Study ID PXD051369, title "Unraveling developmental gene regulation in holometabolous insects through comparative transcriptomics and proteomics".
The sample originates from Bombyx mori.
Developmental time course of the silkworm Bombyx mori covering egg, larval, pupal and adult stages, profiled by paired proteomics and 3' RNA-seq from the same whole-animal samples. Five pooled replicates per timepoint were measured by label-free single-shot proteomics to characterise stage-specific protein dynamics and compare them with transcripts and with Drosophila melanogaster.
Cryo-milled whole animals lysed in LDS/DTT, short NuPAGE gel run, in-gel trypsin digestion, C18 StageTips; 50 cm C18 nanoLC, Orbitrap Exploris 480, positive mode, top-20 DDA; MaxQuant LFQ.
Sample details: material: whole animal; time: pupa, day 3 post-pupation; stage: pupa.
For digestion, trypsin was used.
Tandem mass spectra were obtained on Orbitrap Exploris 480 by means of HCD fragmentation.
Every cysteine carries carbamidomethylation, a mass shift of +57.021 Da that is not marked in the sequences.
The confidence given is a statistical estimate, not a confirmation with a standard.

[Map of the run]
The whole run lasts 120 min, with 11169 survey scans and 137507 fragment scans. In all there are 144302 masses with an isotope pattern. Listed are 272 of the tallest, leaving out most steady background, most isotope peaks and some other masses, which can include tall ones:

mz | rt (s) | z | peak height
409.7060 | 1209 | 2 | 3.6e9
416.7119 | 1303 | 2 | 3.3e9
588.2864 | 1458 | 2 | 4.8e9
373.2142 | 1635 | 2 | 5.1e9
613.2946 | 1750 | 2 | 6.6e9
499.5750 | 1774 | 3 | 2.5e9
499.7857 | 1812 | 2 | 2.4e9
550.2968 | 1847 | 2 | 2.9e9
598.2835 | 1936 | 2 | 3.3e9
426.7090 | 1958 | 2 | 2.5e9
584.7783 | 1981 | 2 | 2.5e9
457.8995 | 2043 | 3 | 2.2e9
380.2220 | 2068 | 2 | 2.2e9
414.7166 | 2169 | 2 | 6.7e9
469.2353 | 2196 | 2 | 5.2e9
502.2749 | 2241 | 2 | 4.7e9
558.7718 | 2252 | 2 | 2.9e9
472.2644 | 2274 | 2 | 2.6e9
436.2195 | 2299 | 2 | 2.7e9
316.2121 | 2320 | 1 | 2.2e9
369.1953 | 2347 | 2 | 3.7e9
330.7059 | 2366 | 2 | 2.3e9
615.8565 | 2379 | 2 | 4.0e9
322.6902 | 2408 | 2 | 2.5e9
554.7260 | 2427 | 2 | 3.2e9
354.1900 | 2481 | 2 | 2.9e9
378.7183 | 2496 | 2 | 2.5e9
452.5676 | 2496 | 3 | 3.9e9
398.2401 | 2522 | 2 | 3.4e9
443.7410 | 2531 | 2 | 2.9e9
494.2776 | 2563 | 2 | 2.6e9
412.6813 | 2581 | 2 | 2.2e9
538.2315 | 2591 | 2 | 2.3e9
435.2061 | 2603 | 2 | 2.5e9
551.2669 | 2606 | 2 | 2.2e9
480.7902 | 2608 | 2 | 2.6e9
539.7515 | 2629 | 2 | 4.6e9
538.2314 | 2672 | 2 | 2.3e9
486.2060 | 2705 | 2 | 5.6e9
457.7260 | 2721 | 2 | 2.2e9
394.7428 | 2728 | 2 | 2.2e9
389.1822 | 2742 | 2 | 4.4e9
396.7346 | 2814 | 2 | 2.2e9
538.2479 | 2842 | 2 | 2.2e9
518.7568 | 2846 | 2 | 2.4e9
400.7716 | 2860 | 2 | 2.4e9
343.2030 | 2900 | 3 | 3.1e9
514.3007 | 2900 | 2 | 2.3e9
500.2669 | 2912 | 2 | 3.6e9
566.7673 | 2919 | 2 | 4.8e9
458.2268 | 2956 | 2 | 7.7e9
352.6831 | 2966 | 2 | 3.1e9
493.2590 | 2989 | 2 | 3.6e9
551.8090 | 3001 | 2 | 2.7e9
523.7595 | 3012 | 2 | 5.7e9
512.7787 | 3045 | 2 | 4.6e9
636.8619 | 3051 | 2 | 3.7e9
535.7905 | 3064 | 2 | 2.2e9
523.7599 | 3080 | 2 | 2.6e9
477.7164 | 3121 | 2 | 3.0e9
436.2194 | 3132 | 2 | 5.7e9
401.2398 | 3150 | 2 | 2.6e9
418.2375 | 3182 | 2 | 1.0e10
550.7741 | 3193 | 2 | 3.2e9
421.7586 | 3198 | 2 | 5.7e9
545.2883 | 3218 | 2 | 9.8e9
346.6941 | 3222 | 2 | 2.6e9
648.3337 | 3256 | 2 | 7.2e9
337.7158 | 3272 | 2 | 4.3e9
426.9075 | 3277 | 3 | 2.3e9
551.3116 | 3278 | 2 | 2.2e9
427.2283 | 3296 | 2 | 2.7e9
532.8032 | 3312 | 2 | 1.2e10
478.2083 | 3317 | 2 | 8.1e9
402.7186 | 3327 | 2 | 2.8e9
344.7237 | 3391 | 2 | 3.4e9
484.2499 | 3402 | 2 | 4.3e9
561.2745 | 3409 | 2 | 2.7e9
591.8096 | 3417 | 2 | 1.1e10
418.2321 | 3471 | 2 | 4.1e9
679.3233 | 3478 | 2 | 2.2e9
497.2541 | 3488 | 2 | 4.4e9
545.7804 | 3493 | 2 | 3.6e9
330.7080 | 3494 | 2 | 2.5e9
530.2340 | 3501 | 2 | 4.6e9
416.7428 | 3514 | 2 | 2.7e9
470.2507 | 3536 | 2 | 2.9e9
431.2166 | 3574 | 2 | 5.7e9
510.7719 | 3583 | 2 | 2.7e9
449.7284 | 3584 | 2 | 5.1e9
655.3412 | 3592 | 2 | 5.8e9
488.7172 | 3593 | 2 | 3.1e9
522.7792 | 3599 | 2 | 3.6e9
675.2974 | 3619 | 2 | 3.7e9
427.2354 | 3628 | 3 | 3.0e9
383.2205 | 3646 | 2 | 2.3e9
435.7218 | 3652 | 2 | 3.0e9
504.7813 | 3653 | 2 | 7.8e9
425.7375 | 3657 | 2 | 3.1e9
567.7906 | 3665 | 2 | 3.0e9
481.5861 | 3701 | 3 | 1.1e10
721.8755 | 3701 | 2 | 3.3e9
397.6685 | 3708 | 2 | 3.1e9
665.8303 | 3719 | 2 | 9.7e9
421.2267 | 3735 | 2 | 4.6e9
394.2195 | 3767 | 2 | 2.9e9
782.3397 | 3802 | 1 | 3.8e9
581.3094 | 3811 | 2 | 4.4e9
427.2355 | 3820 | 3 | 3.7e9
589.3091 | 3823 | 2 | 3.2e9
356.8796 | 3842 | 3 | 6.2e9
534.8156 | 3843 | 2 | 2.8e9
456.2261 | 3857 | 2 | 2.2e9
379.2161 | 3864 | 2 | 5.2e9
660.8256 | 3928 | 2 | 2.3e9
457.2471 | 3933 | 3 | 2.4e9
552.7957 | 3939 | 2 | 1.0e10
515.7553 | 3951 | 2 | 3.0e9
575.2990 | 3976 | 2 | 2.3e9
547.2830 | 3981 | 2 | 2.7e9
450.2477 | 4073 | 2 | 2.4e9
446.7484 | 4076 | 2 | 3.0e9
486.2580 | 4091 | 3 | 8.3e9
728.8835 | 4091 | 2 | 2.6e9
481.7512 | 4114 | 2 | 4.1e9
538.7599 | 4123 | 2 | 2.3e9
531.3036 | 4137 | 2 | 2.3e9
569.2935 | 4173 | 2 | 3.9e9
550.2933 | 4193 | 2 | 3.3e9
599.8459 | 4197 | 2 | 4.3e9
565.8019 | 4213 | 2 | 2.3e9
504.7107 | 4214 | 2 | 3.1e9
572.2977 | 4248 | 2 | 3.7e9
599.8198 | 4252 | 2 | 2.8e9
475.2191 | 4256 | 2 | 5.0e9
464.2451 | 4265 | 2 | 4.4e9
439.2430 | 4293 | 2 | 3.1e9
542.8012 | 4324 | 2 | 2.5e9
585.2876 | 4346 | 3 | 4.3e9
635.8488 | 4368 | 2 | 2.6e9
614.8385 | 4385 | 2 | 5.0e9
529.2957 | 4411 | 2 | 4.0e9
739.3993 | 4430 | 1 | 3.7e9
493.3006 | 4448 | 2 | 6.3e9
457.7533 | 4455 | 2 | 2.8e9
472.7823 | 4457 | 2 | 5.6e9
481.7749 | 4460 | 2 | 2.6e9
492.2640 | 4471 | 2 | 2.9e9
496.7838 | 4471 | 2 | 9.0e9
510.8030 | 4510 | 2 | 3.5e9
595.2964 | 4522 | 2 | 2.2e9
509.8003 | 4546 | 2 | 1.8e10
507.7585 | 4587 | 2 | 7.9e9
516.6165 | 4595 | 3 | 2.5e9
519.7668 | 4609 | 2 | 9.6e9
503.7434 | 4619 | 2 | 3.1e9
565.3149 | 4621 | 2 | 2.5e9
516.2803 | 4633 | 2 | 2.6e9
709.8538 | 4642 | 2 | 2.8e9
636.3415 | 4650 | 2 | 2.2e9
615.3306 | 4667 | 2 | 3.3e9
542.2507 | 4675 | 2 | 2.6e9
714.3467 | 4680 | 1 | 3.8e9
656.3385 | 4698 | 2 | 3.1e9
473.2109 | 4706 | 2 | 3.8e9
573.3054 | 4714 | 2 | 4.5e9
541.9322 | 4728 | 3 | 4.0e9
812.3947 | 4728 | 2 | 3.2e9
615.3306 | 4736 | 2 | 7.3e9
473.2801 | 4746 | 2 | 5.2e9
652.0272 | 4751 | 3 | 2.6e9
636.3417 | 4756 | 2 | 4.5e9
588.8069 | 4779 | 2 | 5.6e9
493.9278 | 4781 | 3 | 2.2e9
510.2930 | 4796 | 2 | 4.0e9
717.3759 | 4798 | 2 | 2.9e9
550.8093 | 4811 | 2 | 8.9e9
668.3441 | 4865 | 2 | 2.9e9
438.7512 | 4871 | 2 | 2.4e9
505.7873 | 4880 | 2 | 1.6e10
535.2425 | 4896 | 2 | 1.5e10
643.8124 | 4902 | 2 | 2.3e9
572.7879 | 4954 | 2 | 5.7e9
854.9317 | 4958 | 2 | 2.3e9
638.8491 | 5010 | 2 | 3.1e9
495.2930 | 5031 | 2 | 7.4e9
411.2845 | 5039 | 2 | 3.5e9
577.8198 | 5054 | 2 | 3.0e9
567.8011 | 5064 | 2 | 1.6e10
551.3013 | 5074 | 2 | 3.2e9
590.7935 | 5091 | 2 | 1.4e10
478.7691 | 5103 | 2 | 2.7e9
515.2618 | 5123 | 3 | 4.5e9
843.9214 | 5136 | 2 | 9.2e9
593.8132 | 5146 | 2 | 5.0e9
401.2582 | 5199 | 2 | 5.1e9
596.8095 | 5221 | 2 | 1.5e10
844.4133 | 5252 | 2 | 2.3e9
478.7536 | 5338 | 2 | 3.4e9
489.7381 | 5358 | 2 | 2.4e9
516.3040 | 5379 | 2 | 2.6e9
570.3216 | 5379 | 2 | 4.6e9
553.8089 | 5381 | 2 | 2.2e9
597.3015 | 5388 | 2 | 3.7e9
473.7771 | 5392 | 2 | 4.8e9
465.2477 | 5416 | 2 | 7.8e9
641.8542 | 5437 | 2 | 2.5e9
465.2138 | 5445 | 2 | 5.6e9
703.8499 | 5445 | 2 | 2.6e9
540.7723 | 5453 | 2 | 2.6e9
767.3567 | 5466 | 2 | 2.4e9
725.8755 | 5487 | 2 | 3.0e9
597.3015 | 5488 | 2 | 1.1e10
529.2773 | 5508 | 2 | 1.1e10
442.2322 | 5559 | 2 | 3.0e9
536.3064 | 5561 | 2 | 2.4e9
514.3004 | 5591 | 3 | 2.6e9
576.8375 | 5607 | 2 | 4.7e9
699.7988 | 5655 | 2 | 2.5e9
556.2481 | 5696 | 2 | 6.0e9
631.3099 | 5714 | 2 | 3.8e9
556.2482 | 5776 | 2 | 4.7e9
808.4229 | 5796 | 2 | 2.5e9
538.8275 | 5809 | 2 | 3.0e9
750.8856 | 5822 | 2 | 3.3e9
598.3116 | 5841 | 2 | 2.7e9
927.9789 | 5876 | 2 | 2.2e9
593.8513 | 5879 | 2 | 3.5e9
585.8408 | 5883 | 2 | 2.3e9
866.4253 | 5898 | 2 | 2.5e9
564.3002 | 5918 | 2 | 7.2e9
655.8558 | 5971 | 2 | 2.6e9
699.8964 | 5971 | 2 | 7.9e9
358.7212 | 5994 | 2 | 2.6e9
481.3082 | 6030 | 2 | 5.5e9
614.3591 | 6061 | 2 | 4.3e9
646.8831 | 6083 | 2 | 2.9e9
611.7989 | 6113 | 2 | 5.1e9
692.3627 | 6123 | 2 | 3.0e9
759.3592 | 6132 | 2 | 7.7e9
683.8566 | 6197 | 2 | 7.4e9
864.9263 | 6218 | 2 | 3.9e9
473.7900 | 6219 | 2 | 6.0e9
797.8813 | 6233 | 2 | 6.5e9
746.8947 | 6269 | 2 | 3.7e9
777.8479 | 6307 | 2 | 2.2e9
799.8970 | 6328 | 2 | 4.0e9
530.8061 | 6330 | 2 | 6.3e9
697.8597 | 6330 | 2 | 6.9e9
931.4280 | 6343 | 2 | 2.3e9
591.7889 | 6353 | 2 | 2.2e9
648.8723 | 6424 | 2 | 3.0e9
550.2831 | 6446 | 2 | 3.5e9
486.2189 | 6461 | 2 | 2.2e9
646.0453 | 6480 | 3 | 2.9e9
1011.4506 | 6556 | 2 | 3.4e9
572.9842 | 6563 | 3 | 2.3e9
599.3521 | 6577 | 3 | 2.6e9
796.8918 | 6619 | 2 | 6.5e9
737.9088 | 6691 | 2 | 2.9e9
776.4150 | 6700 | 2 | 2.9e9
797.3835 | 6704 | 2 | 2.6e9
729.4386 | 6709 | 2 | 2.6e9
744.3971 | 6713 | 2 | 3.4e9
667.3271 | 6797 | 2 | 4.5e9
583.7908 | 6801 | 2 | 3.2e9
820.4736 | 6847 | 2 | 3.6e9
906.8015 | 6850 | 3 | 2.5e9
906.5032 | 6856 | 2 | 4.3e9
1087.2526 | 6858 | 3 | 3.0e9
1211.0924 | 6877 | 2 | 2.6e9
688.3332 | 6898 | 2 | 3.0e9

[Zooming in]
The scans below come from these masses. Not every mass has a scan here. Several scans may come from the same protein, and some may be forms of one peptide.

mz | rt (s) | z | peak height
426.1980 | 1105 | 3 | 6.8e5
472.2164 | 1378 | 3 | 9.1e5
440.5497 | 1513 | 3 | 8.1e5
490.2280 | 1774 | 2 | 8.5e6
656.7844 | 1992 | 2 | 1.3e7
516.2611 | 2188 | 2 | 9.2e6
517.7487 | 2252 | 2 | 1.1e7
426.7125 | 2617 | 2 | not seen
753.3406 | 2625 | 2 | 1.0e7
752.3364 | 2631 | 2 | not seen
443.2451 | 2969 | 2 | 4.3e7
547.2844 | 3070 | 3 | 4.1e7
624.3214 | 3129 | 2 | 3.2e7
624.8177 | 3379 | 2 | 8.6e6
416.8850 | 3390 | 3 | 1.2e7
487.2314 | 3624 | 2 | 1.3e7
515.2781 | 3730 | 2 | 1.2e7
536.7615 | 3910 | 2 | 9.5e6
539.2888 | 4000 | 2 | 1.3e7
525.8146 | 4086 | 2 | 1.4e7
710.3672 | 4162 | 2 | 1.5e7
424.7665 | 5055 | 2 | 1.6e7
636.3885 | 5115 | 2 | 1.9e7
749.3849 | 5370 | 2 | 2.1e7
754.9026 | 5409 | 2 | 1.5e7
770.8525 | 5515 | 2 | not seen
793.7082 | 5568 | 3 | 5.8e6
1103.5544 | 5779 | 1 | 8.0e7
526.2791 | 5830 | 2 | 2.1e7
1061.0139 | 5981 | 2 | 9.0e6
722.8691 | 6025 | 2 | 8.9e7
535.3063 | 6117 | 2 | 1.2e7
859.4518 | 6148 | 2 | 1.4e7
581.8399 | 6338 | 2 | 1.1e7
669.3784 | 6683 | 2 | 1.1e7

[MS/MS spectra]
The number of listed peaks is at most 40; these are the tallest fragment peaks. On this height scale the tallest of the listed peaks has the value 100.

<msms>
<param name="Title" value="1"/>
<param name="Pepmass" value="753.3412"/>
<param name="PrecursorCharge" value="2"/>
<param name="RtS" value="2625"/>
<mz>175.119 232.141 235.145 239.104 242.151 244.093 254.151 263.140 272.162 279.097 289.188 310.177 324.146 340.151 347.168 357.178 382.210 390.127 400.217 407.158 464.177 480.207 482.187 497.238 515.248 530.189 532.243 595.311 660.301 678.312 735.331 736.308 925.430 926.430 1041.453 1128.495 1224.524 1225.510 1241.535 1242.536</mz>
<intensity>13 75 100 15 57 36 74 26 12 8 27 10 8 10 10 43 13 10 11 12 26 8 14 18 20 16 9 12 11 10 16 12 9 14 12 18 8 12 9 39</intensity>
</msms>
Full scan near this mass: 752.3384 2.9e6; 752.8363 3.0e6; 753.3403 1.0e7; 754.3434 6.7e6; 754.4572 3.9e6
Rank 1: YVNSDTNDGDLYK with an M+2 precursor (confidence 0.65)
Source protein: Uncharacterized protein (101744296, A0A8R2AY27), if the peptide is right
Fragment annotation: a2 235.15, b2 263.14, y2 310.18, y5 595.31, y8 925.43, y8 M+1 926.43, y11 1241.54, y11 M+1 1242.54

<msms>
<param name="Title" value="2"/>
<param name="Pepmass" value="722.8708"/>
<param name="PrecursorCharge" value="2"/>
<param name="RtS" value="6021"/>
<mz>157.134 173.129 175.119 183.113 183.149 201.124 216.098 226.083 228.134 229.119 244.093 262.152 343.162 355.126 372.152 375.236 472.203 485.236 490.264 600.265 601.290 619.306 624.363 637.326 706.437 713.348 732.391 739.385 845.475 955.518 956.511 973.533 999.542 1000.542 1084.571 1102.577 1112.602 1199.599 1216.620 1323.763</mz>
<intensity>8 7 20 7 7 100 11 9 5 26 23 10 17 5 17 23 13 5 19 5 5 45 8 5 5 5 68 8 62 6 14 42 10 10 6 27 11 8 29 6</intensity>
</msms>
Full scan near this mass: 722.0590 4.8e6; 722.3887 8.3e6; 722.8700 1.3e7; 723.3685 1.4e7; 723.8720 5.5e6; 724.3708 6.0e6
Rank 1: DINEQLIEDLSR (confidence 0.99)
Source protein: Uncharacterized protein (101744296, A0A8R2AY27)
Fragment annotation: y1 175.12, a2 201.12, NE-CO internal 216.10, NE-H2O internal 226.08, IN internal 228.13, b2 229.12, NE internal 244.09, y2 262.15, b3 343.16, NEQ internal 372.15, y3 375.24, b4 472.20, INEQ internal 485.24, y4 490.26, b5 600.27, y5-H2O 601.29, y5 619.31, b6 713.35, y6 732.39, y7 845.48, y8-H2O 955.52, y8-NH3 956.51, y8 973.53, y9-H2O 1084.57, y9 1102.58, y10-NH3 1199.60, y10 1216.62

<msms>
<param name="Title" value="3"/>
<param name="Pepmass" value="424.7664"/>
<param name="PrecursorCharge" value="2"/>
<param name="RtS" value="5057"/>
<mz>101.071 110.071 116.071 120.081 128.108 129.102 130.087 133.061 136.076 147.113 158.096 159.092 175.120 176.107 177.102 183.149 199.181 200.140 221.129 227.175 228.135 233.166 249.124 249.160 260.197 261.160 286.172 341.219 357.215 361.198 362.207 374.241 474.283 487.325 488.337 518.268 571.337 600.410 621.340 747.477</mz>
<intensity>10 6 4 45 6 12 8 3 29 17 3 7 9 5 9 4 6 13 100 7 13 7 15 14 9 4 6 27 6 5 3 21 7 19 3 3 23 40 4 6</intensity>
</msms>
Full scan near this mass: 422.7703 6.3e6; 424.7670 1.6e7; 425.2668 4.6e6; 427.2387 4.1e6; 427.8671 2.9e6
Rank 1: TFLINIK (confidence 0.99)
Source protein: Tenascin-like protein (A0A8R2R139)
Fragment annotation: Imm-F 120.08, y1-H2O 129.10, y1-NH3 130.09, y1 147.11, LI-CO internal 199.18, IN-CO internal 200.14, a2 221.13, LI internal 227.18, IN internal 228.14, FL-CO internal 233.17, b2 249.12, y2 260.20, FL internal 261.16, LIN internal 341.22, y3-NH3 357.22, b3 362.21, y3 374.24, y4 487.33, y5 600.41, y6 747.48

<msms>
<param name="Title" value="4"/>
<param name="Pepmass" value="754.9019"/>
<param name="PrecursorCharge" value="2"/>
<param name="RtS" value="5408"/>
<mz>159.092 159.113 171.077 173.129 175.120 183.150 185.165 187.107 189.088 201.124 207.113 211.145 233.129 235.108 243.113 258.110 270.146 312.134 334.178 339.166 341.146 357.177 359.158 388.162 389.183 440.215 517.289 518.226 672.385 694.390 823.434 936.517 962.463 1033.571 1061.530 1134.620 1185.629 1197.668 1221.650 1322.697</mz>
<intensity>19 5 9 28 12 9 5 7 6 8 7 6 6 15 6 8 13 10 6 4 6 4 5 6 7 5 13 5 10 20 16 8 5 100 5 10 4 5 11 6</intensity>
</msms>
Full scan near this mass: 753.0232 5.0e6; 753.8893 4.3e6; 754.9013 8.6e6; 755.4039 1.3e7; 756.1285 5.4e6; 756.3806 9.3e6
Rank 1: VSTSTPLEGFTLTR (confidence 0.99)
Source protein: Tenascin-like protein (A0A8R2R139)
Fragment annotation: a2 159.11, ST-H2O internal 171.08, y1 175.12, PL-CO internal 183.15, b2 187.11, ST internal 189.09, PL internal 211.15, b3-H2O 270.15, b4-H2O 357.18, y9 2+ 517.29, y6 694.39, y7 823.43, y8 936.52, y9 1033.57, y10 1134.62, y11 1221.65, y12 1322.70

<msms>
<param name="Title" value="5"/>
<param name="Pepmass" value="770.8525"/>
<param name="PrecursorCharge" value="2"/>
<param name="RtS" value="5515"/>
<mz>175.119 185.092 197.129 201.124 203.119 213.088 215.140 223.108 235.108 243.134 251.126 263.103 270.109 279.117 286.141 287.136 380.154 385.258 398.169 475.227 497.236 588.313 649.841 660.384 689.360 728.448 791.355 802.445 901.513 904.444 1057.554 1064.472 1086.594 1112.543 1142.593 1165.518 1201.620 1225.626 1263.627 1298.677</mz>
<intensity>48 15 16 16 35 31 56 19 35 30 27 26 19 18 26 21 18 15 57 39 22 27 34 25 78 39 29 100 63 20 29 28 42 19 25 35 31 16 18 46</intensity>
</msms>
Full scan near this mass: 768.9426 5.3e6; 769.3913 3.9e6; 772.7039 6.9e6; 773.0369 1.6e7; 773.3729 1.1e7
Rank 1: DFLTCIETEEQR (confidence 0.99)
Source protein: Tenascin-like protein (A0A8R2R139)
Fragment annotation: y1 175.12, a2 235.11, b2 263.10, y6 791.36, y7 904.44, y8 1064.47, y9 1165.52

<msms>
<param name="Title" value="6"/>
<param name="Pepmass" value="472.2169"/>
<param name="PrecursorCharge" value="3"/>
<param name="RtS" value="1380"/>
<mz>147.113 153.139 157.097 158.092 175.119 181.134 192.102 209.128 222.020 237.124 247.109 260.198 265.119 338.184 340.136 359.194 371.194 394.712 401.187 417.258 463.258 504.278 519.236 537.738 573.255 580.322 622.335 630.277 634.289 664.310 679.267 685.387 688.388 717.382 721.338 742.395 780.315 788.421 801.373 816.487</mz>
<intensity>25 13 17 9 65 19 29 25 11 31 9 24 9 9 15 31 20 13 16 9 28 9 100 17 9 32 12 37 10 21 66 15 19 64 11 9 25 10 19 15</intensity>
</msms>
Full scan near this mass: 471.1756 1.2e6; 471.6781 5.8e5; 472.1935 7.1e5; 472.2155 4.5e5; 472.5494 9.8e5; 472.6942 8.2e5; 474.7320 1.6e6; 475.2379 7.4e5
Rank 1: FGPNEDKEDAHR (confidence 0.60)
Source protein: Prolactin regulatory binding-element protein (732901, Q1HQ78), if the peptide is right
Fragment annotation: y1-NH3 158.09, y1 175.12, y11 2+ 634.29

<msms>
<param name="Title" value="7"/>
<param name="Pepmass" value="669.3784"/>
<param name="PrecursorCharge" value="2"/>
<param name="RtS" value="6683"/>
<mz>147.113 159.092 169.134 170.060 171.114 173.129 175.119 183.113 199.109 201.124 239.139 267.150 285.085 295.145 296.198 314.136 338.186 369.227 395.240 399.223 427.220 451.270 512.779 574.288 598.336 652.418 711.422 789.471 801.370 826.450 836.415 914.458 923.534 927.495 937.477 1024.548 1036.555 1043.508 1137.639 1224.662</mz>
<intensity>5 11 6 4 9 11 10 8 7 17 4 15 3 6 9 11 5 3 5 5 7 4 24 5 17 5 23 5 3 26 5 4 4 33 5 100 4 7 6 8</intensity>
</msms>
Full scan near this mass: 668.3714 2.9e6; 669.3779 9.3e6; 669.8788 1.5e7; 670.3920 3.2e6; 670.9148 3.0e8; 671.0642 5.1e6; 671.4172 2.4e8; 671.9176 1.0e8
Rank 1: LSLPTDIFIYR (confidence 0.99)
Source protein: Tenascin-like protein (A0A8R2R139)
Fragment annotation: PT-CO internal 171.11, a2 173.13, y1 175.12, b2-H2O 183.11, PT internal 199.11, b2 201.12, b3-H2O 296.20, PTD internal 314.14, y2 338.19, SLPT internal 399.22, LPTD internal 427.22, y3 451.27, y8 2+ 512.78, PTDIF internal 574.29, y4 598.34, y5 711.42, y6 826.45, y7 927.50, y8 1024.55, y9 1137.64, y10 1224.66

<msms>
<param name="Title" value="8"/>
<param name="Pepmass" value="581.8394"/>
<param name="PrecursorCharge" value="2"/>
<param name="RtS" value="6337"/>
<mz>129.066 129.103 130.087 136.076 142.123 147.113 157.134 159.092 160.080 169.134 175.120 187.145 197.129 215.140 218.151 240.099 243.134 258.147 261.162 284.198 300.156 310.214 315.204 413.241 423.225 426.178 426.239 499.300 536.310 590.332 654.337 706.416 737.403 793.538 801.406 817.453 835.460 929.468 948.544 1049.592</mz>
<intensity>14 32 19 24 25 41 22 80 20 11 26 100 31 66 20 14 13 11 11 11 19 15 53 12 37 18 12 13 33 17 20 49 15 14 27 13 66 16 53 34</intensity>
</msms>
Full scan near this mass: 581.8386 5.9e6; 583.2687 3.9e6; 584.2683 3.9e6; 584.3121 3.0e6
Rank 1: ITIEGILFEK (confidence 0.99)
Source protein: Tenascin-like protein (A0A8R2R139)
Fragment annotation: y1-H2O 129.10, y1-NH3 130.09, y1 147.11, a2 187.15, b2-H2O 197.13, b2 215.14, IE internal 243.13, y2-H2O 258.15, LF internal 261.16, GIL internal 284.20, IEG internal 300.16, b3-H2O 310.21, IEGI internal 413.24, y3 423.23, y4 536.31, y6 706.42, y7-H2O 817.45, y7 835.46, y8 948.54, y9 1049.59

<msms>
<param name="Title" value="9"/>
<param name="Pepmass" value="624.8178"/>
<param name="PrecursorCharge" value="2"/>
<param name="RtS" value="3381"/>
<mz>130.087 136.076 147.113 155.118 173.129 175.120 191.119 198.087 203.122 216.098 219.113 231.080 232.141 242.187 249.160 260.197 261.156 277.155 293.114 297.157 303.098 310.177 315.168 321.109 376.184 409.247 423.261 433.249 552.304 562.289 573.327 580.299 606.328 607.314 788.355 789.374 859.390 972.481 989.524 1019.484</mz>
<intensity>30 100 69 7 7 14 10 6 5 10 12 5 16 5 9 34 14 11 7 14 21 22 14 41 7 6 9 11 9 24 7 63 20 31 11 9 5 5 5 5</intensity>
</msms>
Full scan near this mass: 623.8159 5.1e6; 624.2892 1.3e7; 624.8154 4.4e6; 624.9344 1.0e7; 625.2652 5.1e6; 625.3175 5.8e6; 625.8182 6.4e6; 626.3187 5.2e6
Rank 1: FALQNAEVN(deam)NK (confidence 0.85); FALQNAEVNN(deam)K (confidence 0.10)
The peaks do not settle the modification site.
Source protein: Uncharacterized protein (101744296, A0A8R2AY27)
Fragment annotation (top candidate): y1-NH3 130.09, y1 147.11, a2 191.12, b2 219.11, y2 261.16, y3 376.18, y7 789.37

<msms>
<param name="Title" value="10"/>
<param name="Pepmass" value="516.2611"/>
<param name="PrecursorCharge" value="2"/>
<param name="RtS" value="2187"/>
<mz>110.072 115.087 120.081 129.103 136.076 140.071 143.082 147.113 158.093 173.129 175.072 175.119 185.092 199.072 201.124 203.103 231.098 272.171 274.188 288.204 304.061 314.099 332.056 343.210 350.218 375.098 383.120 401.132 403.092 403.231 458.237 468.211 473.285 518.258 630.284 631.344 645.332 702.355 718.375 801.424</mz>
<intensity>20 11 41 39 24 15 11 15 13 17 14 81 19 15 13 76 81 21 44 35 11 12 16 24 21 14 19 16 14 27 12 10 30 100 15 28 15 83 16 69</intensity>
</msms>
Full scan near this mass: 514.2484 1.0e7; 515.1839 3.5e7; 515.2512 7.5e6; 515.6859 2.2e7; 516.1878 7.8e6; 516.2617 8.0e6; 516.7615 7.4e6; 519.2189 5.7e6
Rank 1: TEVGGDLANR (confidence 0.99)
Source protein: Tenascin-like protein (A0A8R2R139)
Fragment annotation: y1-NH3 158.09, y1 175.12, a2 203.10, b2 231.10, y4 473.29, y6 645.33, y7 702.36, y8 801.42

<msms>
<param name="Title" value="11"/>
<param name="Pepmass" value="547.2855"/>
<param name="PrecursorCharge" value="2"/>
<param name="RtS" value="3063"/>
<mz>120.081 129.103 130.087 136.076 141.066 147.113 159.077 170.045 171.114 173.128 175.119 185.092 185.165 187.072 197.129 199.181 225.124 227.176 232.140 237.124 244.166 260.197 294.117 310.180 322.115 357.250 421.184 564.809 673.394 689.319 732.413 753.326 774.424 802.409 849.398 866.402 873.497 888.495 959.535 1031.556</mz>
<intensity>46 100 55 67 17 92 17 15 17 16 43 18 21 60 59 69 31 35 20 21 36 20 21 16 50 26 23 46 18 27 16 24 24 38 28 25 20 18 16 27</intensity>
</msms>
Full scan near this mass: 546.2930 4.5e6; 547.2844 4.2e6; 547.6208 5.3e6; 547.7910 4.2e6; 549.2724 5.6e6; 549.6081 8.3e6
Rank 1: YKLTDYYK (confidence 0.35); LIITTM(ox)GDGR with an M+1 precursor (confidence 0.30)
Different peptides fit this precursor.
Fragment annotation (top candidate): y1-H2O 129.10, y1-NH3 130.09, Imm-Y 136.08, y1 147.11, y2 310.18, y5 689.32, y6 802.41

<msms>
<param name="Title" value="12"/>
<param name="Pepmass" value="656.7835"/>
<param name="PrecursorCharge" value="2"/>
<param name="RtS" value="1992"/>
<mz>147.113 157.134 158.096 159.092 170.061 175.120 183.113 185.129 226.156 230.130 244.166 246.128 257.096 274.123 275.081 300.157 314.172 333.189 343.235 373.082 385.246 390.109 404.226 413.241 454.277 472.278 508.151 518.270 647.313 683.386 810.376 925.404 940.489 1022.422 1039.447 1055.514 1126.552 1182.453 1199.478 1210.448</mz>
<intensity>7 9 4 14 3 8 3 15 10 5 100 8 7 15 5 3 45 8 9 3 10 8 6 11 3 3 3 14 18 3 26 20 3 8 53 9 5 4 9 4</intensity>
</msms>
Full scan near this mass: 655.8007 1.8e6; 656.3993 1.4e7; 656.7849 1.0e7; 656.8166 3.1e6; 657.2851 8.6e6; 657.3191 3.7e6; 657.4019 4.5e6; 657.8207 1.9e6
Rank 1: LCNDYENAGTR (confidence 0.99)
Source protein: Uncharacterized protein (101744296, A0A8R2AY27)
Fragment annotation: y1 175.12, a2 246.13, b2 274.12, y3 333.19, CND internal 390.11, y4 404.23, y5 518.27, y6 647.31, y7 810.38, y8 925.40, y9-NH3 1022.42, y9 1039.45, y10-NH3 1182.45, y10 1199.48
Likely co-fragmented peptide: WADEQTQGHIK/2 at m/z 656.82, with y1 147.11, y4 454.28, y6 683.39, y8 940.49, y9 1055.51, y10 1126.55

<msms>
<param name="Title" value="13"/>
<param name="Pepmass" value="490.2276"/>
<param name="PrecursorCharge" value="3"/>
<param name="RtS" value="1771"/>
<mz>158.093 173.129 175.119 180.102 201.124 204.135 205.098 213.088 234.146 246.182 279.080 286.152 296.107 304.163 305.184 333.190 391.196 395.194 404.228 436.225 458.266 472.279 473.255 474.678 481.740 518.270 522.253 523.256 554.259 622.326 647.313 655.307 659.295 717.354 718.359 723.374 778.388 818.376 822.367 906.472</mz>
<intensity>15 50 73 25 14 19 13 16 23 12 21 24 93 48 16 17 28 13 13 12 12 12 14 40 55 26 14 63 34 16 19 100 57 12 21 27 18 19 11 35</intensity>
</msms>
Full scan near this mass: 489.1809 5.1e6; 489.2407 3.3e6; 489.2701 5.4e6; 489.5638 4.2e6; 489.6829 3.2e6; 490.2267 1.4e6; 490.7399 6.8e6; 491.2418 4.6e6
Compared with scan 12, the neutral mass is about 156.11 Da heavier. Recurring here: that scan's y1, y3, y4, y5 and y6.
Rank 1: RLCNDYENAGTR (confidence 0.99)
Source protein: Uncharacterized protein (101744296, A0A8R2AY27)
Fragment annotation: y1-NH3 158.09, y1 175.12, y3 333.19, y4 404.23, y5 518.27, y6 647.31, b5 659.30, b6 822.37
Likely co-fragmented peptide: CYTYSER/2 at m/z 489.70, with y2 304.16, y3 391.20, y4 554.26, y5 655.31, y6 818.38

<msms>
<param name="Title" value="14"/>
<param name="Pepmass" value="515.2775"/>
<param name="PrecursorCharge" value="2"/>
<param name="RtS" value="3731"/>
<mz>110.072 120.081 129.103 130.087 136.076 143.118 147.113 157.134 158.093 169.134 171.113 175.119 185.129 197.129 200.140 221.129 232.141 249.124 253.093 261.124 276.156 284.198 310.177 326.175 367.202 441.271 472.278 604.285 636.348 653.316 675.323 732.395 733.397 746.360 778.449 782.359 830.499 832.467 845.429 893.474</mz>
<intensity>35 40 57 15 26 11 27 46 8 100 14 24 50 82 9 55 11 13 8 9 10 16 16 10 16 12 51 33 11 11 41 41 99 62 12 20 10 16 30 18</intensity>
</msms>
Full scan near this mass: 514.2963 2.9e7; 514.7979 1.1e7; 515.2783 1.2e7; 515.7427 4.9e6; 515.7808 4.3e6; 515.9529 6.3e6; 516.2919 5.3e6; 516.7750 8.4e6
Rank 1: ALVAAGWEGR (confidence 0.99)
Source protein: Tenascin-like protein (A0A8R2R139)
Fragment annotation: a2 157.13, y1-NH3 158.09, y1 175.12, b2 185.13, y2 232.14, b3 284.20, y5 604.29, y6 675.32, y7 746.36, y8 845.43

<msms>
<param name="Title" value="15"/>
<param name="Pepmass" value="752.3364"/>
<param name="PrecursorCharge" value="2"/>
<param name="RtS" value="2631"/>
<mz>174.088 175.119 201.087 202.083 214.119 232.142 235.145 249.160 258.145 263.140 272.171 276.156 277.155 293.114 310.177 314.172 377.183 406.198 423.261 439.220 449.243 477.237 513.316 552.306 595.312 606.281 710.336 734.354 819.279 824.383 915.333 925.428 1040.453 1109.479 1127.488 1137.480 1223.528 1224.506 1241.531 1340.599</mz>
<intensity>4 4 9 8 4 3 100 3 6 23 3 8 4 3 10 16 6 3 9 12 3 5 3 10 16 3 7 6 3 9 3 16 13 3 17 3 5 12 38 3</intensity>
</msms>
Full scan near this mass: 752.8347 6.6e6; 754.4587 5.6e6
Rank 1: YVNSDTNDGDLYK (confidence 0.99)
Source protein: Uncharacterized protein (101744296, A0A8R2AY27)
Fragment annotation: NS-CO internal 174.09, NS internal 202.08, VN internal 214.12, a2 235.15, LY-CO internal 249.16, b2 263.14, LY internal 277.16, y2 310.18, b3 377.18, y3 423.26, y5 595.31, y6 710.34, y7 824.38, y8 925.43, y9 1040.45, y10-H2O 1109.48, y10 1127.49, y11-H2O 1223.53, y11-NH3 1224.51, y11 1241.53, y12 1340.60

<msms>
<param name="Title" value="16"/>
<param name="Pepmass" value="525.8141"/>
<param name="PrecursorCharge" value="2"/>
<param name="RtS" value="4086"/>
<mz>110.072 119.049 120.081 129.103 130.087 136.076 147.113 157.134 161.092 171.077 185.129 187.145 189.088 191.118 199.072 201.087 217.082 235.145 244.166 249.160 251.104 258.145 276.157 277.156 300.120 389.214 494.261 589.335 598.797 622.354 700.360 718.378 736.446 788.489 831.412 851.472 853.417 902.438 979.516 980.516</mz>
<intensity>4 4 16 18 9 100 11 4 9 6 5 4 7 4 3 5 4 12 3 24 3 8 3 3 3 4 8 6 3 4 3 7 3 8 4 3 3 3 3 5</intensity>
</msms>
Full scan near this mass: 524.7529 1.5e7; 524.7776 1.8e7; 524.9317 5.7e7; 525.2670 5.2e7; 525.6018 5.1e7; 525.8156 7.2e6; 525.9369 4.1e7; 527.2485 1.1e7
Rank 1: VYGVTTALVK (confidence 0.60)
Source protein: Tenascin-like protein (A0A8R2R139), if the peptide is right
Fragment annotation: y1-H2O 129.10, y1-NH3 130.09, Imm-Y 136.08, y1 147.11, AL-CO internal 157.13, AL internal 185.13, a2 235.15, GVT internal 258.15, y8 788.49

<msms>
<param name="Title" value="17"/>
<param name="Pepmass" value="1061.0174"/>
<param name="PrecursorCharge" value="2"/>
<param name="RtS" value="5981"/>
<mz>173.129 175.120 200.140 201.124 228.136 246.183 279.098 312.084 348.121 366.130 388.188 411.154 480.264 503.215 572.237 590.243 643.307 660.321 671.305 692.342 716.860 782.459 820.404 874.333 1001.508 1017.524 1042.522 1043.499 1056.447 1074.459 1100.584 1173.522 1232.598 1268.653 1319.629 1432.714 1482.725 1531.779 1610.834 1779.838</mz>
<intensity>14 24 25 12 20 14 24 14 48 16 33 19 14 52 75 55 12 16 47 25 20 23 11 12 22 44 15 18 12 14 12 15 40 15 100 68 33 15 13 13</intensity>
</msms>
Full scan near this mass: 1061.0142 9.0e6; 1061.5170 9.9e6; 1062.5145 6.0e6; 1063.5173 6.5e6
Rank 1: NILTGEDNYVFTYTVNTR with an M+1 precursor (confidence 0.70)
Source protein: Tenascin-like protein (A0A8R2R139), if the peptide is right
Fragment annotation: y1 175.12, a2 200.14, b2 228.14, y8 1001.51, y9 1100.58, y15 1779.84

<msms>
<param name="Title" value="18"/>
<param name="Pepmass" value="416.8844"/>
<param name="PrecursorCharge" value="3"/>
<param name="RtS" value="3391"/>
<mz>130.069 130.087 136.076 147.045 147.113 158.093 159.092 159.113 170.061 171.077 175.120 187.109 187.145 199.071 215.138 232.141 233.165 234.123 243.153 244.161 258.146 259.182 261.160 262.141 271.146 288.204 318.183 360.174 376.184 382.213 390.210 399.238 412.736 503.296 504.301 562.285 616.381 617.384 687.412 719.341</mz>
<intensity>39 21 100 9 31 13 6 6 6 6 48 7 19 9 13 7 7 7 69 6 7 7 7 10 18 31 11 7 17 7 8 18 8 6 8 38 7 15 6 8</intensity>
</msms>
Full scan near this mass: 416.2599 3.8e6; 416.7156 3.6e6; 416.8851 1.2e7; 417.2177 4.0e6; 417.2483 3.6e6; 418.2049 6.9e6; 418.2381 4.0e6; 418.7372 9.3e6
Rank 1: YNFHEGILQK (confidence 0.90)
Source protein: Tenascin-like protein (A0A8R2R139)
Fragment annotation: y1-NH3 130.09, Imm-Y 136.08, y1 147.11, y2-NH3 258.15, y7 2+ 412.74, y6 687.41

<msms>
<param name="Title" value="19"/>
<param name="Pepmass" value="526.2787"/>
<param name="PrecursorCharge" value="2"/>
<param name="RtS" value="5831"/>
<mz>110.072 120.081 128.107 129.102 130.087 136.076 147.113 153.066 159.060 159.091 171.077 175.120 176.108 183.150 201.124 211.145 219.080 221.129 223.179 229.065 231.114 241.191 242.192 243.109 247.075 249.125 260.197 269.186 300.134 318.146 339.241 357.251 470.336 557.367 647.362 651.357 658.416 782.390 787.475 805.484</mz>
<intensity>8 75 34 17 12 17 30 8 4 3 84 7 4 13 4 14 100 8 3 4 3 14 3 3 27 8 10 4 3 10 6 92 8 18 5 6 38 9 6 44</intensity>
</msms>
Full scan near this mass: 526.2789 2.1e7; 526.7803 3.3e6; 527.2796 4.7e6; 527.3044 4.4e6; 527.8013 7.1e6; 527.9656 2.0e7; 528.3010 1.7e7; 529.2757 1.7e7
Rank 1: DMFTSLPLK (confidence 0.99)
Source protein: Tenascin-like protein (A0A8R2R139)
Fragment annotation: Imm-F 120.08, y1-H2O 129.10, y1-NH3 130.09, y1 147.11, LP-CO internal 183.15, SL internal 201.12, LP internal 211.15, a2 219.08, FT-CO internal 221.13, b2-H2O 229.07, FT-H2O internal 231.11, b2 247.08, FT internal 249.13, y2 260.20, y3-H2O 339.24, y3 357.25, y4 470.34, y5 557.37, y6 658.42, y7-H2O 787.48, y7 805.48

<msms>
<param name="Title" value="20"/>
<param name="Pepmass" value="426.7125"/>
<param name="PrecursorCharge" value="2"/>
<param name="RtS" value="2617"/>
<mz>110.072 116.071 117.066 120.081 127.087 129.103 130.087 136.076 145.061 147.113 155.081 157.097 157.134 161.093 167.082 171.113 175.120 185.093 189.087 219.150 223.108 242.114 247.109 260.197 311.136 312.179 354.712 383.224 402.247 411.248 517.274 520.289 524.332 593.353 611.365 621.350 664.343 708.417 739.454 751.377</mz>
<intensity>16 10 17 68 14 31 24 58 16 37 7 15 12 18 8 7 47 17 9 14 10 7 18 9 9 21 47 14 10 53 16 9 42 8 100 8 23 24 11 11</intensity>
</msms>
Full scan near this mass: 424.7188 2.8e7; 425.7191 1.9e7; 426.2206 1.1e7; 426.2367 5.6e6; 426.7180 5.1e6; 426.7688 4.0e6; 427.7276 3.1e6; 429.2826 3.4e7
Rank 1: TSFDNIR (confidence 0.90)
Source protein: small monomeric GTPase (A0A8R2DQ32)
Fragment annotation: Imm-F 120.08, a2 161.09, y1 175.12, b2 189.09, y3 402.25, y4 517.27, y5 664.34, y6 751.38

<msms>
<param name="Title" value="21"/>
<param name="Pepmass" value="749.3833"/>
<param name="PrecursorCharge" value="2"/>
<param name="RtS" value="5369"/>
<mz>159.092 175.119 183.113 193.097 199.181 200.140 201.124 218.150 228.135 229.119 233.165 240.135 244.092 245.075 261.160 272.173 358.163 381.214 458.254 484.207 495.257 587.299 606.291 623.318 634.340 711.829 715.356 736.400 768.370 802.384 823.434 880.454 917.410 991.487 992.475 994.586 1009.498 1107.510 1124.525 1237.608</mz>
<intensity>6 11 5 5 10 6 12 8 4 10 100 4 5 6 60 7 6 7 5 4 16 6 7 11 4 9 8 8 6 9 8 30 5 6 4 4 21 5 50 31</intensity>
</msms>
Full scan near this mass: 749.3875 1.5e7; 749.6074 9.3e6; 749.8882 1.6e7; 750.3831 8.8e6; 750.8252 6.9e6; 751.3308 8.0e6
Rank 1: FLIDEGSLQNYAK (confidence 0.99)
Source protein: Tenascin-like protein (A0A8R2R139)
Fragment annotation: y2-H2O 200.14, y2-NH3 201.12, y2 218.15, ID internal 229.12, a2 233.17, DE internal 245.08, b2 261.16, IDE internal 358.16, y3 381.21, y4 495.26, y5-NH3 606.29, y5 623.32, y6 736.40, y7 823.43, y8 880.45, y9-H2O 991.49, y9-NH3 992.48, y9 1009.50, y10 1124.53, y11 1237.61

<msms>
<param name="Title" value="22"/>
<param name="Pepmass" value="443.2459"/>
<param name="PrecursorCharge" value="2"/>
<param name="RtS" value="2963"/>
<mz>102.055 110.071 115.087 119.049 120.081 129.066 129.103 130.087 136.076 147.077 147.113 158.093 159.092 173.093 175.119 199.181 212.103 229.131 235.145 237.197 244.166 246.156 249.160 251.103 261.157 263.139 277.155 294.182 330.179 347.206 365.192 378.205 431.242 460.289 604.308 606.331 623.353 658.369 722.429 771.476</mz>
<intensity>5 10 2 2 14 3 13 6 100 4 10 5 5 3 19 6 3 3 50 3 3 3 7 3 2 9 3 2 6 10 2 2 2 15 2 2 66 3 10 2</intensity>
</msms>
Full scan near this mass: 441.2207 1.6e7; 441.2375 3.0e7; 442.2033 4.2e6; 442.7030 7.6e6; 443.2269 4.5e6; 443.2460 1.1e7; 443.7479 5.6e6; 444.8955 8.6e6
Rank 1: YVYITAR (confidence 0.99)
Source protein: Uncharacterized protein (101744296, A0A8R2AY27)
Fragment annotation: Imm-Y 136.08, y1-NH3 158.09, TA internal 173.09, y1 175.12, y2-NH3 229.13, a2 235.15, y2 246.16, YI-CO internal 249.16, b2 263.14, YI internal 277.16, y3-NH3 330.18, y3 347.21, YIT internal 378.21, y4 460.29, y5-NH3 606.33, y5 623.35

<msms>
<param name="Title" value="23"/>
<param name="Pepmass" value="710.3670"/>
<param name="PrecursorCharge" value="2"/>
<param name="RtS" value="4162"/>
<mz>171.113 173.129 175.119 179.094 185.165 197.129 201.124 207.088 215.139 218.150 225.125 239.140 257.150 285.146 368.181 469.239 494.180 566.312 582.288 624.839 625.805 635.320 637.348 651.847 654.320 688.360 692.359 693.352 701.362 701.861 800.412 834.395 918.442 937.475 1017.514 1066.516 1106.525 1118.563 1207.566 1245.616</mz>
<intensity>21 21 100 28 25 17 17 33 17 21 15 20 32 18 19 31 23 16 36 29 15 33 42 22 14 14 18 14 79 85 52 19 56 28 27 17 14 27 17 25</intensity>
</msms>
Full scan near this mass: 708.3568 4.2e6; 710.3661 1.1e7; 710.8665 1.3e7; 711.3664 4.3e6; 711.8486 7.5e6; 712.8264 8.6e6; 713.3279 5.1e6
Rank 1: LVTDSQTSLWNR (confidence 0.60)
Source protein: Focal adhesion kinase 1 (A0A8R2M5C0), if the peptide is right
Fragment annotation: y1 175.12, a2 185.17, prec-H2O 2+ 701.36, prec-NH3 2+ 701.86, y9 1106.53, y10 1207.57, b11 1245.62

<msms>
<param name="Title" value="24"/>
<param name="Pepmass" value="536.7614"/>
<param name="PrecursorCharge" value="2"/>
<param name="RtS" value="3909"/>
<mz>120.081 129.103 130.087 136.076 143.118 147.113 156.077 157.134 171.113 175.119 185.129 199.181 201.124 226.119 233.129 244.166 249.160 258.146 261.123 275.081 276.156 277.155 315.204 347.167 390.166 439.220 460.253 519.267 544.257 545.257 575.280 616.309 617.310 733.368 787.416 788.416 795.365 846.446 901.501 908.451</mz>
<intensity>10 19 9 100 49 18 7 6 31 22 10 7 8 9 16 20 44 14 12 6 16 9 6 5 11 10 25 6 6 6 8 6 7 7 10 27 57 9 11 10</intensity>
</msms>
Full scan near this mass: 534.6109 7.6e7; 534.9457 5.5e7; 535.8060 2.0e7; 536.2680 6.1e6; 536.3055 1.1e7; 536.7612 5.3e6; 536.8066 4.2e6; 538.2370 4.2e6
Rank 1: YLGYDIGDR with an M+1 precursor (confidence 0.99)
Source protein: Tenascin-like protein (A0A8R2R139)
Fragment annotation: Imm-Y 136.08, LG-CO internal 143.12, LG internal 171.11, y1 175.12, a2 249.16, b2 277.16, y3 347.17, y4 460.25, y5 575.28, y7 795.37, y8 908.45

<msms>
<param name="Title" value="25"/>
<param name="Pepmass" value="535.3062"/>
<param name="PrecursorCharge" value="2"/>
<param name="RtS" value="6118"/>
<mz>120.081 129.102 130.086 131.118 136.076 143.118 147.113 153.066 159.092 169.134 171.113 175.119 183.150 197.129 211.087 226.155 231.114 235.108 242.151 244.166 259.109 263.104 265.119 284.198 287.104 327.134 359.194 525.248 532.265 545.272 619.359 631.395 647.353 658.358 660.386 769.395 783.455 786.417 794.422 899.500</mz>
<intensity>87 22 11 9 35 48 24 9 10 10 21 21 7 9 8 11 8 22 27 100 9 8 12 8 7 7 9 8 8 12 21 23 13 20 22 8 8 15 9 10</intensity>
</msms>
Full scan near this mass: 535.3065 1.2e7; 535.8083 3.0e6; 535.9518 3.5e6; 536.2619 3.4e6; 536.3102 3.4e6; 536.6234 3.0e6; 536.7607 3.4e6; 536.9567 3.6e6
Rank 1: GLLQLWDPK (confidence 0.99)
Source protein: Prolactin regulatory binding-element protein (732901, Q1HQ78)
Fragment annotation: y1-H2O 129.10, y1-NH3 130.09, a2 143.12, y1 147.11, Imm-W 159.09, b2 171.11, y2-H2O 226.16, LQ internal 242.15, y2 244.17, b3 284.20, y3 359.19, y4 545.27, y5 658.36, y6-NH3 769.40, y6 786.42, y7 899.50

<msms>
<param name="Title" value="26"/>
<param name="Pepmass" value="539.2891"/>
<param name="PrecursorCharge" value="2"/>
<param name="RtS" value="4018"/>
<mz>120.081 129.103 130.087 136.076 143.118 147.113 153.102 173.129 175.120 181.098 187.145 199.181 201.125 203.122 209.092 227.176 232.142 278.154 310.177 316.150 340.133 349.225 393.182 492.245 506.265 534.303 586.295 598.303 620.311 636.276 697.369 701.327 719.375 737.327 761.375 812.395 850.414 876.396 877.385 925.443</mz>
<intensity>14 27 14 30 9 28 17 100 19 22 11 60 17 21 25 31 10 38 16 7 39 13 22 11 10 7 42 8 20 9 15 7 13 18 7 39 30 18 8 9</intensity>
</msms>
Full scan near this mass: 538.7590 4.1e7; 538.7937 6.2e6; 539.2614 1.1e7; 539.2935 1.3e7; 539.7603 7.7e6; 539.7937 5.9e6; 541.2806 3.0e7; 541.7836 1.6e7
Rank 1: LIITTMGDGR with an M+1 precursor (confidence 0.90)
Source protein: Tenascin-like protein (A0A8R2R139)
Fragment annotation: y1 175.12, a2 199.18, b2 227.18, y2 232.14, y6 636.28, y7 737.33, y8 850.41

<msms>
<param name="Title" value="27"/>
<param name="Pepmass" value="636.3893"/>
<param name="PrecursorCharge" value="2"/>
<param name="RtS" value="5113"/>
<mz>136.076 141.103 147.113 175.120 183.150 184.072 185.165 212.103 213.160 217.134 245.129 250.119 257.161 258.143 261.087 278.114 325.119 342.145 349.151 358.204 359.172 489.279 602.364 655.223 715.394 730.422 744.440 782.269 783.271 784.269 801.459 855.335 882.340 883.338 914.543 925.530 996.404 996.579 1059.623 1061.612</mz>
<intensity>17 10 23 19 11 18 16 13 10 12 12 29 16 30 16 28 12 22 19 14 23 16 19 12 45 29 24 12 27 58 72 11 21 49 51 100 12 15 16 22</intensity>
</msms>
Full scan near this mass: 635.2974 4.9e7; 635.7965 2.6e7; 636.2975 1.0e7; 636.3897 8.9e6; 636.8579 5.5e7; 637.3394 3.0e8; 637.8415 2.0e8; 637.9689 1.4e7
Rank 1: VITTLGSGLVGVR (confidence 0.30)
Source protein: Tenascin-like protein (A0A8R2R139), if the peptide is right
Fragment annotation: y1 175.12, a2 185.17, b2 213.16, y2-NH3 257.16, y8 744.44, y11 1059.62

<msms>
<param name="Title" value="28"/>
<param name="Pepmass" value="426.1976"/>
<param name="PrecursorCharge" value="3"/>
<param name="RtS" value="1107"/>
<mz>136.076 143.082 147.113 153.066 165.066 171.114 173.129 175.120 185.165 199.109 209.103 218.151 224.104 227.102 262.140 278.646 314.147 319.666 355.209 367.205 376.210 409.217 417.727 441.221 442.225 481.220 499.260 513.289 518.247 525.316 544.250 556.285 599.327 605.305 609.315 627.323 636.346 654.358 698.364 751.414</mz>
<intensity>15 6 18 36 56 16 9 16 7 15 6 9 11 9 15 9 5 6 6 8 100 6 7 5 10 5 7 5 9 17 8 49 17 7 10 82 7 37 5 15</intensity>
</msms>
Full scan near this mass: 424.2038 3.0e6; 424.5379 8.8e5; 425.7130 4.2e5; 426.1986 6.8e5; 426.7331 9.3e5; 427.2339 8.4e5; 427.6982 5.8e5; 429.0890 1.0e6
Rank 1: STYDRPDHER with an M+1 precursor (confidence 0.50)
Source protein: Tenascin-like protein (A0A8R2R139), if the peptide is right
Fragment annotation: Imm-Y 136.08, y1 175.12, y3 441.22, y8 2+ 544.25

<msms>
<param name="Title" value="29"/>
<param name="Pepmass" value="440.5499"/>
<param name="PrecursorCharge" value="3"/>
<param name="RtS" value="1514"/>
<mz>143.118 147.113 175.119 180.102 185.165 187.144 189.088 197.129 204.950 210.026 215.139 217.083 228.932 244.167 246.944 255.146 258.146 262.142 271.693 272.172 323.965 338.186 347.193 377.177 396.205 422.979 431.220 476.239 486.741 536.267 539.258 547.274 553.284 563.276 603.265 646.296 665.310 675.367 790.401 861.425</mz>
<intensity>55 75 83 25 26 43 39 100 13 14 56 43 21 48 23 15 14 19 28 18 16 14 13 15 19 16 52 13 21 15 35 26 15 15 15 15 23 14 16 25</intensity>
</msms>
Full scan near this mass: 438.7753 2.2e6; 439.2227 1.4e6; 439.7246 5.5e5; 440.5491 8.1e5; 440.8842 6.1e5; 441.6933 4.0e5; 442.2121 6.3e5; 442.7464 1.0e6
Rank 1: EISEADKAEAEK (confidence 0.99)
Source protein: TRASH domain-containing protein (A0A8R2QWM3)
Fragment annotation: y1 147.11, a2 215.14, y2-H2O 258.15, y6 2+ 338.19, y3 347.19, y8 2+ 431.22, y4 476.24, y9-H2O 2+ 486.74, y10 2+ 539.26, y5 547.27, y6 675.37, y7 790.40, y8 861.43

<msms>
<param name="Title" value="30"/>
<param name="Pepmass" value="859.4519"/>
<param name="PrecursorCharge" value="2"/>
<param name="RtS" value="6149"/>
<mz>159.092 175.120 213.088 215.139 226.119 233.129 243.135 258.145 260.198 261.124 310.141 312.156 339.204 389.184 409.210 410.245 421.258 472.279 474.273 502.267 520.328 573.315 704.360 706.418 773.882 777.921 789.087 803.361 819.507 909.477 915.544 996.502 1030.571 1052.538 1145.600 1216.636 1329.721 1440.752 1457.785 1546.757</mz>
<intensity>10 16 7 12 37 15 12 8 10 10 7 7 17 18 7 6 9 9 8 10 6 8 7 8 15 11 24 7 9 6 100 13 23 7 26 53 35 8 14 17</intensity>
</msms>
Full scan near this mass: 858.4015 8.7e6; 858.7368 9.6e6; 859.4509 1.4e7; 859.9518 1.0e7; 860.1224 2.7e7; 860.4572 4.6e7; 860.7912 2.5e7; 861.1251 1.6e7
Rank 1: YPQLADDPANIVFVR (confidence 0.99)
Source protein: Tenascin-like protein (A0A8R2R139)
Fragment annotation: y1 175.12, DP internal 213.09, PQ internal 226.12, a2 233.13, b2 261.12, PQL internal 339.20, b3 389.18, y3 421.26, a4 474.27, b4 502.27, y4 520.33, y14 2+ 777.92, b7 803.36, y8 915.54, y9 1030.57, y10 1145.60, y11 1216.64, y12 1329.72, y13-NH3 1440.75, y13 1457.79

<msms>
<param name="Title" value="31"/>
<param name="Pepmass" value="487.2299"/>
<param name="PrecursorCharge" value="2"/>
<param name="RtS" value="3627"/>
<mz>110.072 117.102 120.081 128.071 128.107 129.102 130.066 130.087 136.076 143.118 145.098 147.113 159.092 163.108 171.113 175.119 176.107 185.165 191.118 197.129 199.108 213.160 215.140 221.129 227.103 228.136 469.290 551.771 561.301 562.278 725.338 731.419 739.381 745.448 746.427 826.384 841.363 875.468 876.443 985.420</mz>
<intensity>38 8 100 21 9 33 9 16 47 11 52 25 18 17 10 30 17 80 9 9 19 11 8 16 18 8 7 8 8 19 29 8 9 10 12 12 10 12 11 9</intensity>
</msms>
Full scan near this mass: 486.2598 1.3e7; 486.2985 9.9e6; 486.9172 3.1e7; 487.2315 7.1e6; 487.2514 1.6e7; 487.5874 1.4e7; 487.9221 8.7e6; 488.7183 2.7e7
Rank 1: FTYSWNR (confidence 0.80)
Source protein: Tenascin-like protein (A0A8R2R139), if the peptide is right
Fragment annotation: Imm-F 120.08, Imm-Y 136.08, Imm-W 159.09, y1 175.12, a2 221.13, y4 562.28, y5 725.34, y6 826.38

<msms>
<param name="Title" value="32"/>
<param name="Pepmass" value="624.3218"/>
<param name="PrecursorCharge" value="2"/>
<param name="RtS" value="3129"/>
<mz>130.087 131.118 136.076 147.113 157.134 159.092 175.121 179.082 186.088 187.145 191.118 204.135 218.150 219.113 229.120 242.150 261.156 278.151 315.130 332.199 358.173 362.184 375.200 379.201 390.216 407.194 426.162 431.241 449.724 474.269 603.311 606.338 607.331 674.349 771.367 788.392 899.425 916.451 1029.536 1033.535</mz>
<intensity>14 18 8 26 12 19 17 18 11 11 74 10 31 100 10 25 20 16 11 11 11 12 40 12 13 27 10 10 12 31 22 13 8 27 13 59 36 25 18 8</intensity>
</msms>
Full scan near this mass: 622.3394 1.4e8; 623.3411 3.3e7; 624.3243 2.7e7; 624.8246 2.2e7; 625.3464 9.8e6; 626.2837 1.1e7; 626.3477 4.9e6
Against scan 9, this peptide measures about 0.99 Da lighter. The peaks in common include that scan's b2, y1 and y2. Shifted by that mass: scan 9's y3 to 375.20, y7 to 788.39.
Rank 1: FALQNAEVNNK (confidence 0.99)
Source protein: Uncharacterized protein (101744296, A0A8R2AY27)
Fragment annotation: y1-NH3 130.09, y1 147.11, NA internal 186.09, a2 191.12, b2 219.11, EV internal 229.12, LQ internal 242.15, y2 261.16, NAE internal 315.13, b3 332.20, y3-NH3 358.17, y3 375.20, y8-H2O 2+ 449.72, y4 474.27, y5 603.31, y6 674.35, y7-NH3 771.37, y7 788.39, y8-NH3 899.43, y8 916.45, y9 1029.54

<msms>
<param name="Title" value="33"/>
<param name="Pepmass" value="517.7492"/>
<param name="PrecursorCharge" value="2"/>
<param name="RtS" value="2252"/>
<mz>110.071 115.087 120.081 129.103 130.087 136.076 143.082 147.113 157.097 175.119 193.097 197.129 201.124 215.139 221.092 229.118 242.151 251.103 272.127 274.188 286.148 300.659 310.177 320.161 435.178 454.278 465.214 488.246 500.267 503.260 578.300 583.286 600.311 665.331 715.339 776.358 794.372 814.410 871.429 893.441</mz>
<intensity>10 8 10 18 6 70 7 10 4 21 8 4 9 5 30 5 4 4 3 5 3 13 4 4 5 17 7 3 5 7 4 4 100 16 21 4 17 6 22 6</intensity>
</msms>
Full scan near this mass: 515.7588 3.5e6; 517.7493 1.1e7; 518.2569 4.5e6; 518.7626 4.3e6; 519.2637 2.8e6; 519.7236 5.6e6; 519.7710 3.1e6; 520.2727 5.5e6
Rank 1: YGVDPAQER (confidence 0.99)
Source protein: Tenascin-like protein (A0A8R2R139)
Fragment annotation: GV-CO internal 129.10, Imm-Y 136.08, GV internal 157.10, y1 175.12, a2 193.10, b2 221.09, GVD internal 272.13, y2-H2O 286.15, y5 2+ 300.66, b3 320.16, y4 503.26, y5-NH3 583.29, y5 600.31, y6 715.34, y7 814.41, y8 871.43

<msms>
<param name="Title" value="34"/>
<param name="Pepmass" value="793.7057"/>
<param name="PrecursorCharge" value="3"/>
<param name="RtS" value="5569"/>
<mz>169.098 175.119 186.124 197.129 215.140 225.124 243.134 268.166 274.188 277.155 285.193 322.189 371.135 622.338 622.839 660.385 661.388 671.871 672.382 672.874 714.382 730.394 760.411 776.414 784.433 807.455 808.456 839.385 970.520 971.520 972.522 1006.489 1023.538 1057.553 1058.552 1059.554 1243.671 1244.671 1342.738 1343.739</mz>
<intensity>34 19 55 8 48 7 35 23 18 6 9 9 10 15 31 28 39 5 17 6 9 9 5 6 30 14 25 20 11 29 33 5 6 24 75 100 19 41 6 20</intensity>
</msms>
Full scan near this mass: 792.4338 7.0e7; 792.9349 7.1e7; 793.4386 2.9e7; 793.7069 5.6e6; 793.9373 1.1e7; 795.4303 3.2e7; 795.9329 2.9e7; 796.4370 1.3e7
Rank 1: DSWITVPESDDKYEPDIDVR (confidence 0.90)
Source protein: Uncharacterized protein (101744296, A0A8R2AY27)
Fragment annotation: y1 175.12, y2 274.19, b3-H2O 371.14, y6 714.38, y14 2+ 839.39, y8 1006.49

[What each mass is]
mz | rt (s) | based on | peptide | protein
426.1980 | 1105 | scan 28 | STYDRPDHER with an M+1 precursor (only a guess) | Tenascin-like protein (A0A8R2R139), if the peptide is right
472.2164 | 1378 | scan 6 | FGPNEDKEDAHR (uncertain) | Prolactin regulatory binding-element protein (Q1HQ78), if the peptide is right
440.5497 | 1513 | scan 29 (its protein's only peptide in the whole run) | EISEADKAEAEK | TRASH domain-containing protein (A0A8R2QWM3) (rests on one peptide)
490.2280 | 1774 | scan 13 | RLCNDYENAGTR | Uncharacterized protein (A0A8R2AY27)
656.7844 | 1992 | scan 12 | LCNDYENAGTR | Uncharacterized protein (A0A8R2AY27)
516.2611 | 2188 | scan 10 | TEVGGDLANR | Tenascin-like protein (A0A8R2R139)
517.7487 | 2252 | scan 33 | YGVDPAQER | Tenascin-like protein (A0A8R2R139)
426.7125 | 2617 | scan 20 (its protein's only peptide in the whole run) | TSFDNIR | small monomeric GTPase (A0A8R2DQ32) (rests on one peptide)
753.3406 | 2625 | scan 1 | YVNSDTNDGDLYK with an M+2 precursor (uncertain) | Uncharacterized protein (A0A8R2AY27), if the peptide is right
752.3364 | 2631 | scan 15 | YVNSDTNDGDLYK | Uncharacterized protein (A0A8R2AY27)
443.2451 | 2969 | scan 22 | YVYITAR | Uncharacterized protein (A0A8R2AY27)
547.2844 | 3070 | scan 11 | YKLTDYYK (only a guess) | -
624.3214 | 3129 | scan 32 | FALQNAEVNNK | Uncharacterized protein (A0A8R2AY27)
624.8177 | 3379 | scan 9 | FALQNAEVN(deam)NK (site uncertain) | Uncharacterized protein (A0A8R2AY27)
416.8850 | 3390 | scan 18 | YNFHEGILQK | Tenascin-like protein (A0A8R2R139)
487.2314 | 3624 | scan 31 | FTYSWNR (uncertain) | Tenascin-like protein (A0A8R2R139), if the peptide is right
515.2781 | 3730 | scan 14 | ALVAAGWEGR | Tenascin-like protein (A0A8R2R139)
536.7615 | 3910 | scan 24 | YLGYDIGDR with an M+1 precursor | Tenascin-like protein (A0A8R2R139)
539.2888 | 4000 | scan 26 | LIITTMGDGR with an M+1 precursor | Tenascin-like protein (A0A8R2R139)
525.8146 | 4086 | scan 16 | VYGVTTALVK (uncertain) | Tenascin-like protein (A0A8R2R139), if the peptide is right
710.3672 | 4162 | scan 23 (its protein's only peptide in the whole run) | LVTDSQTSLWNR (uncertain) | Focal adhesion kinase 1 (A0A8R2M5C0), if the peptide is right (rests on one peptide)
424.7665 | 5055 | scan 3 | TFLINIK | Tenascin-like protein (A0A8R2R139)
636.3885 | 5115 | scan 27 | VITTLGSGLVGVR (only a guess) | Tenascin-like protein (A0A8R2R139), if the peptide is right
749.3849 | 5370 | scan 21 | FLIDEGSLQNYAK | Tenascin-like protein (A0A8R2R139)
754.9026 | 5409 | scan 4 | VSTSTPLEGFTLTR | Tenascin-like protein (A0A8R2R139)
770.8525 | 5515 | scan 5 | DFLTCIETEEQR | Tenascin-like protein (A0A8R2R139)
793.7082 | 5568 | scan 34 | DSWITVPESDDKYEPDIDVR | Uncharacterized protein (A0A8R2AY27)
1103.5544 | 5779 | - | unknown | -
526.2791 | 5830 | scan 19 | DMFTSLPLK | Tenascin-like protein (A0A8R2R139)
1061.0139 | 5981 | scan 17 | NILTGEDNYVFTYTVNTR with an M+1 precursor (uncertain) | Tenascin-like protein (A0A8R2R139), if the peptide is right
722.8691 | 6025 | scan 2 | DINEQLIEDLSR | Uncharacterized protein (A0A8R2AY27)
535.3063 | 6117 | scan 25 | GLLQLWDPK | Prolactin regulatory binding-element protein (Q1HQ78)
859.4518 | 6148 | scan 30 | YPQLADDPANIVFVR | Tenascin-like protein (A0A8R2R139)
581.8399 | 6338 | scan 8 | ITIEGILFEK | Tenascin-like protein (A0A8R2R139)
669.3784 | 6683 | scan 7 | LSLPTDIFIYR | Tenascin-like protein (A0A8R2R139)

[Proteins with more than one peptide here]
- Scans 2, 9, 12, 13, 15, 22, 32 and 34: 7 peptides of Uncharacterized protein (101744296, A0A8R2AY27). These scans cover residues 58-69, 80-91, 121-127, 165-177 and 184-214 of its 245 residues. Scan 1 may belong here too.
- Scans 3, 4, 5, 7, 8, 10, 14, 18, 19, 21, 24, 26, 30 and 33: 14 peptides of Tenascin-like protein (A0A8R2R139). These scans cover residues 1295-1307, 1345-1358, 1503-1512, 1586-1595, 1609-1618, 2207-2216, 2344-2352, 2575-2581, 2653-2661, 2760-2771, 2856-2866, 3080-3088, 3109-3118 and 3149-3163 of its 3179 residues. Scans 16, 17, 27, 28 and 31 may belong here too.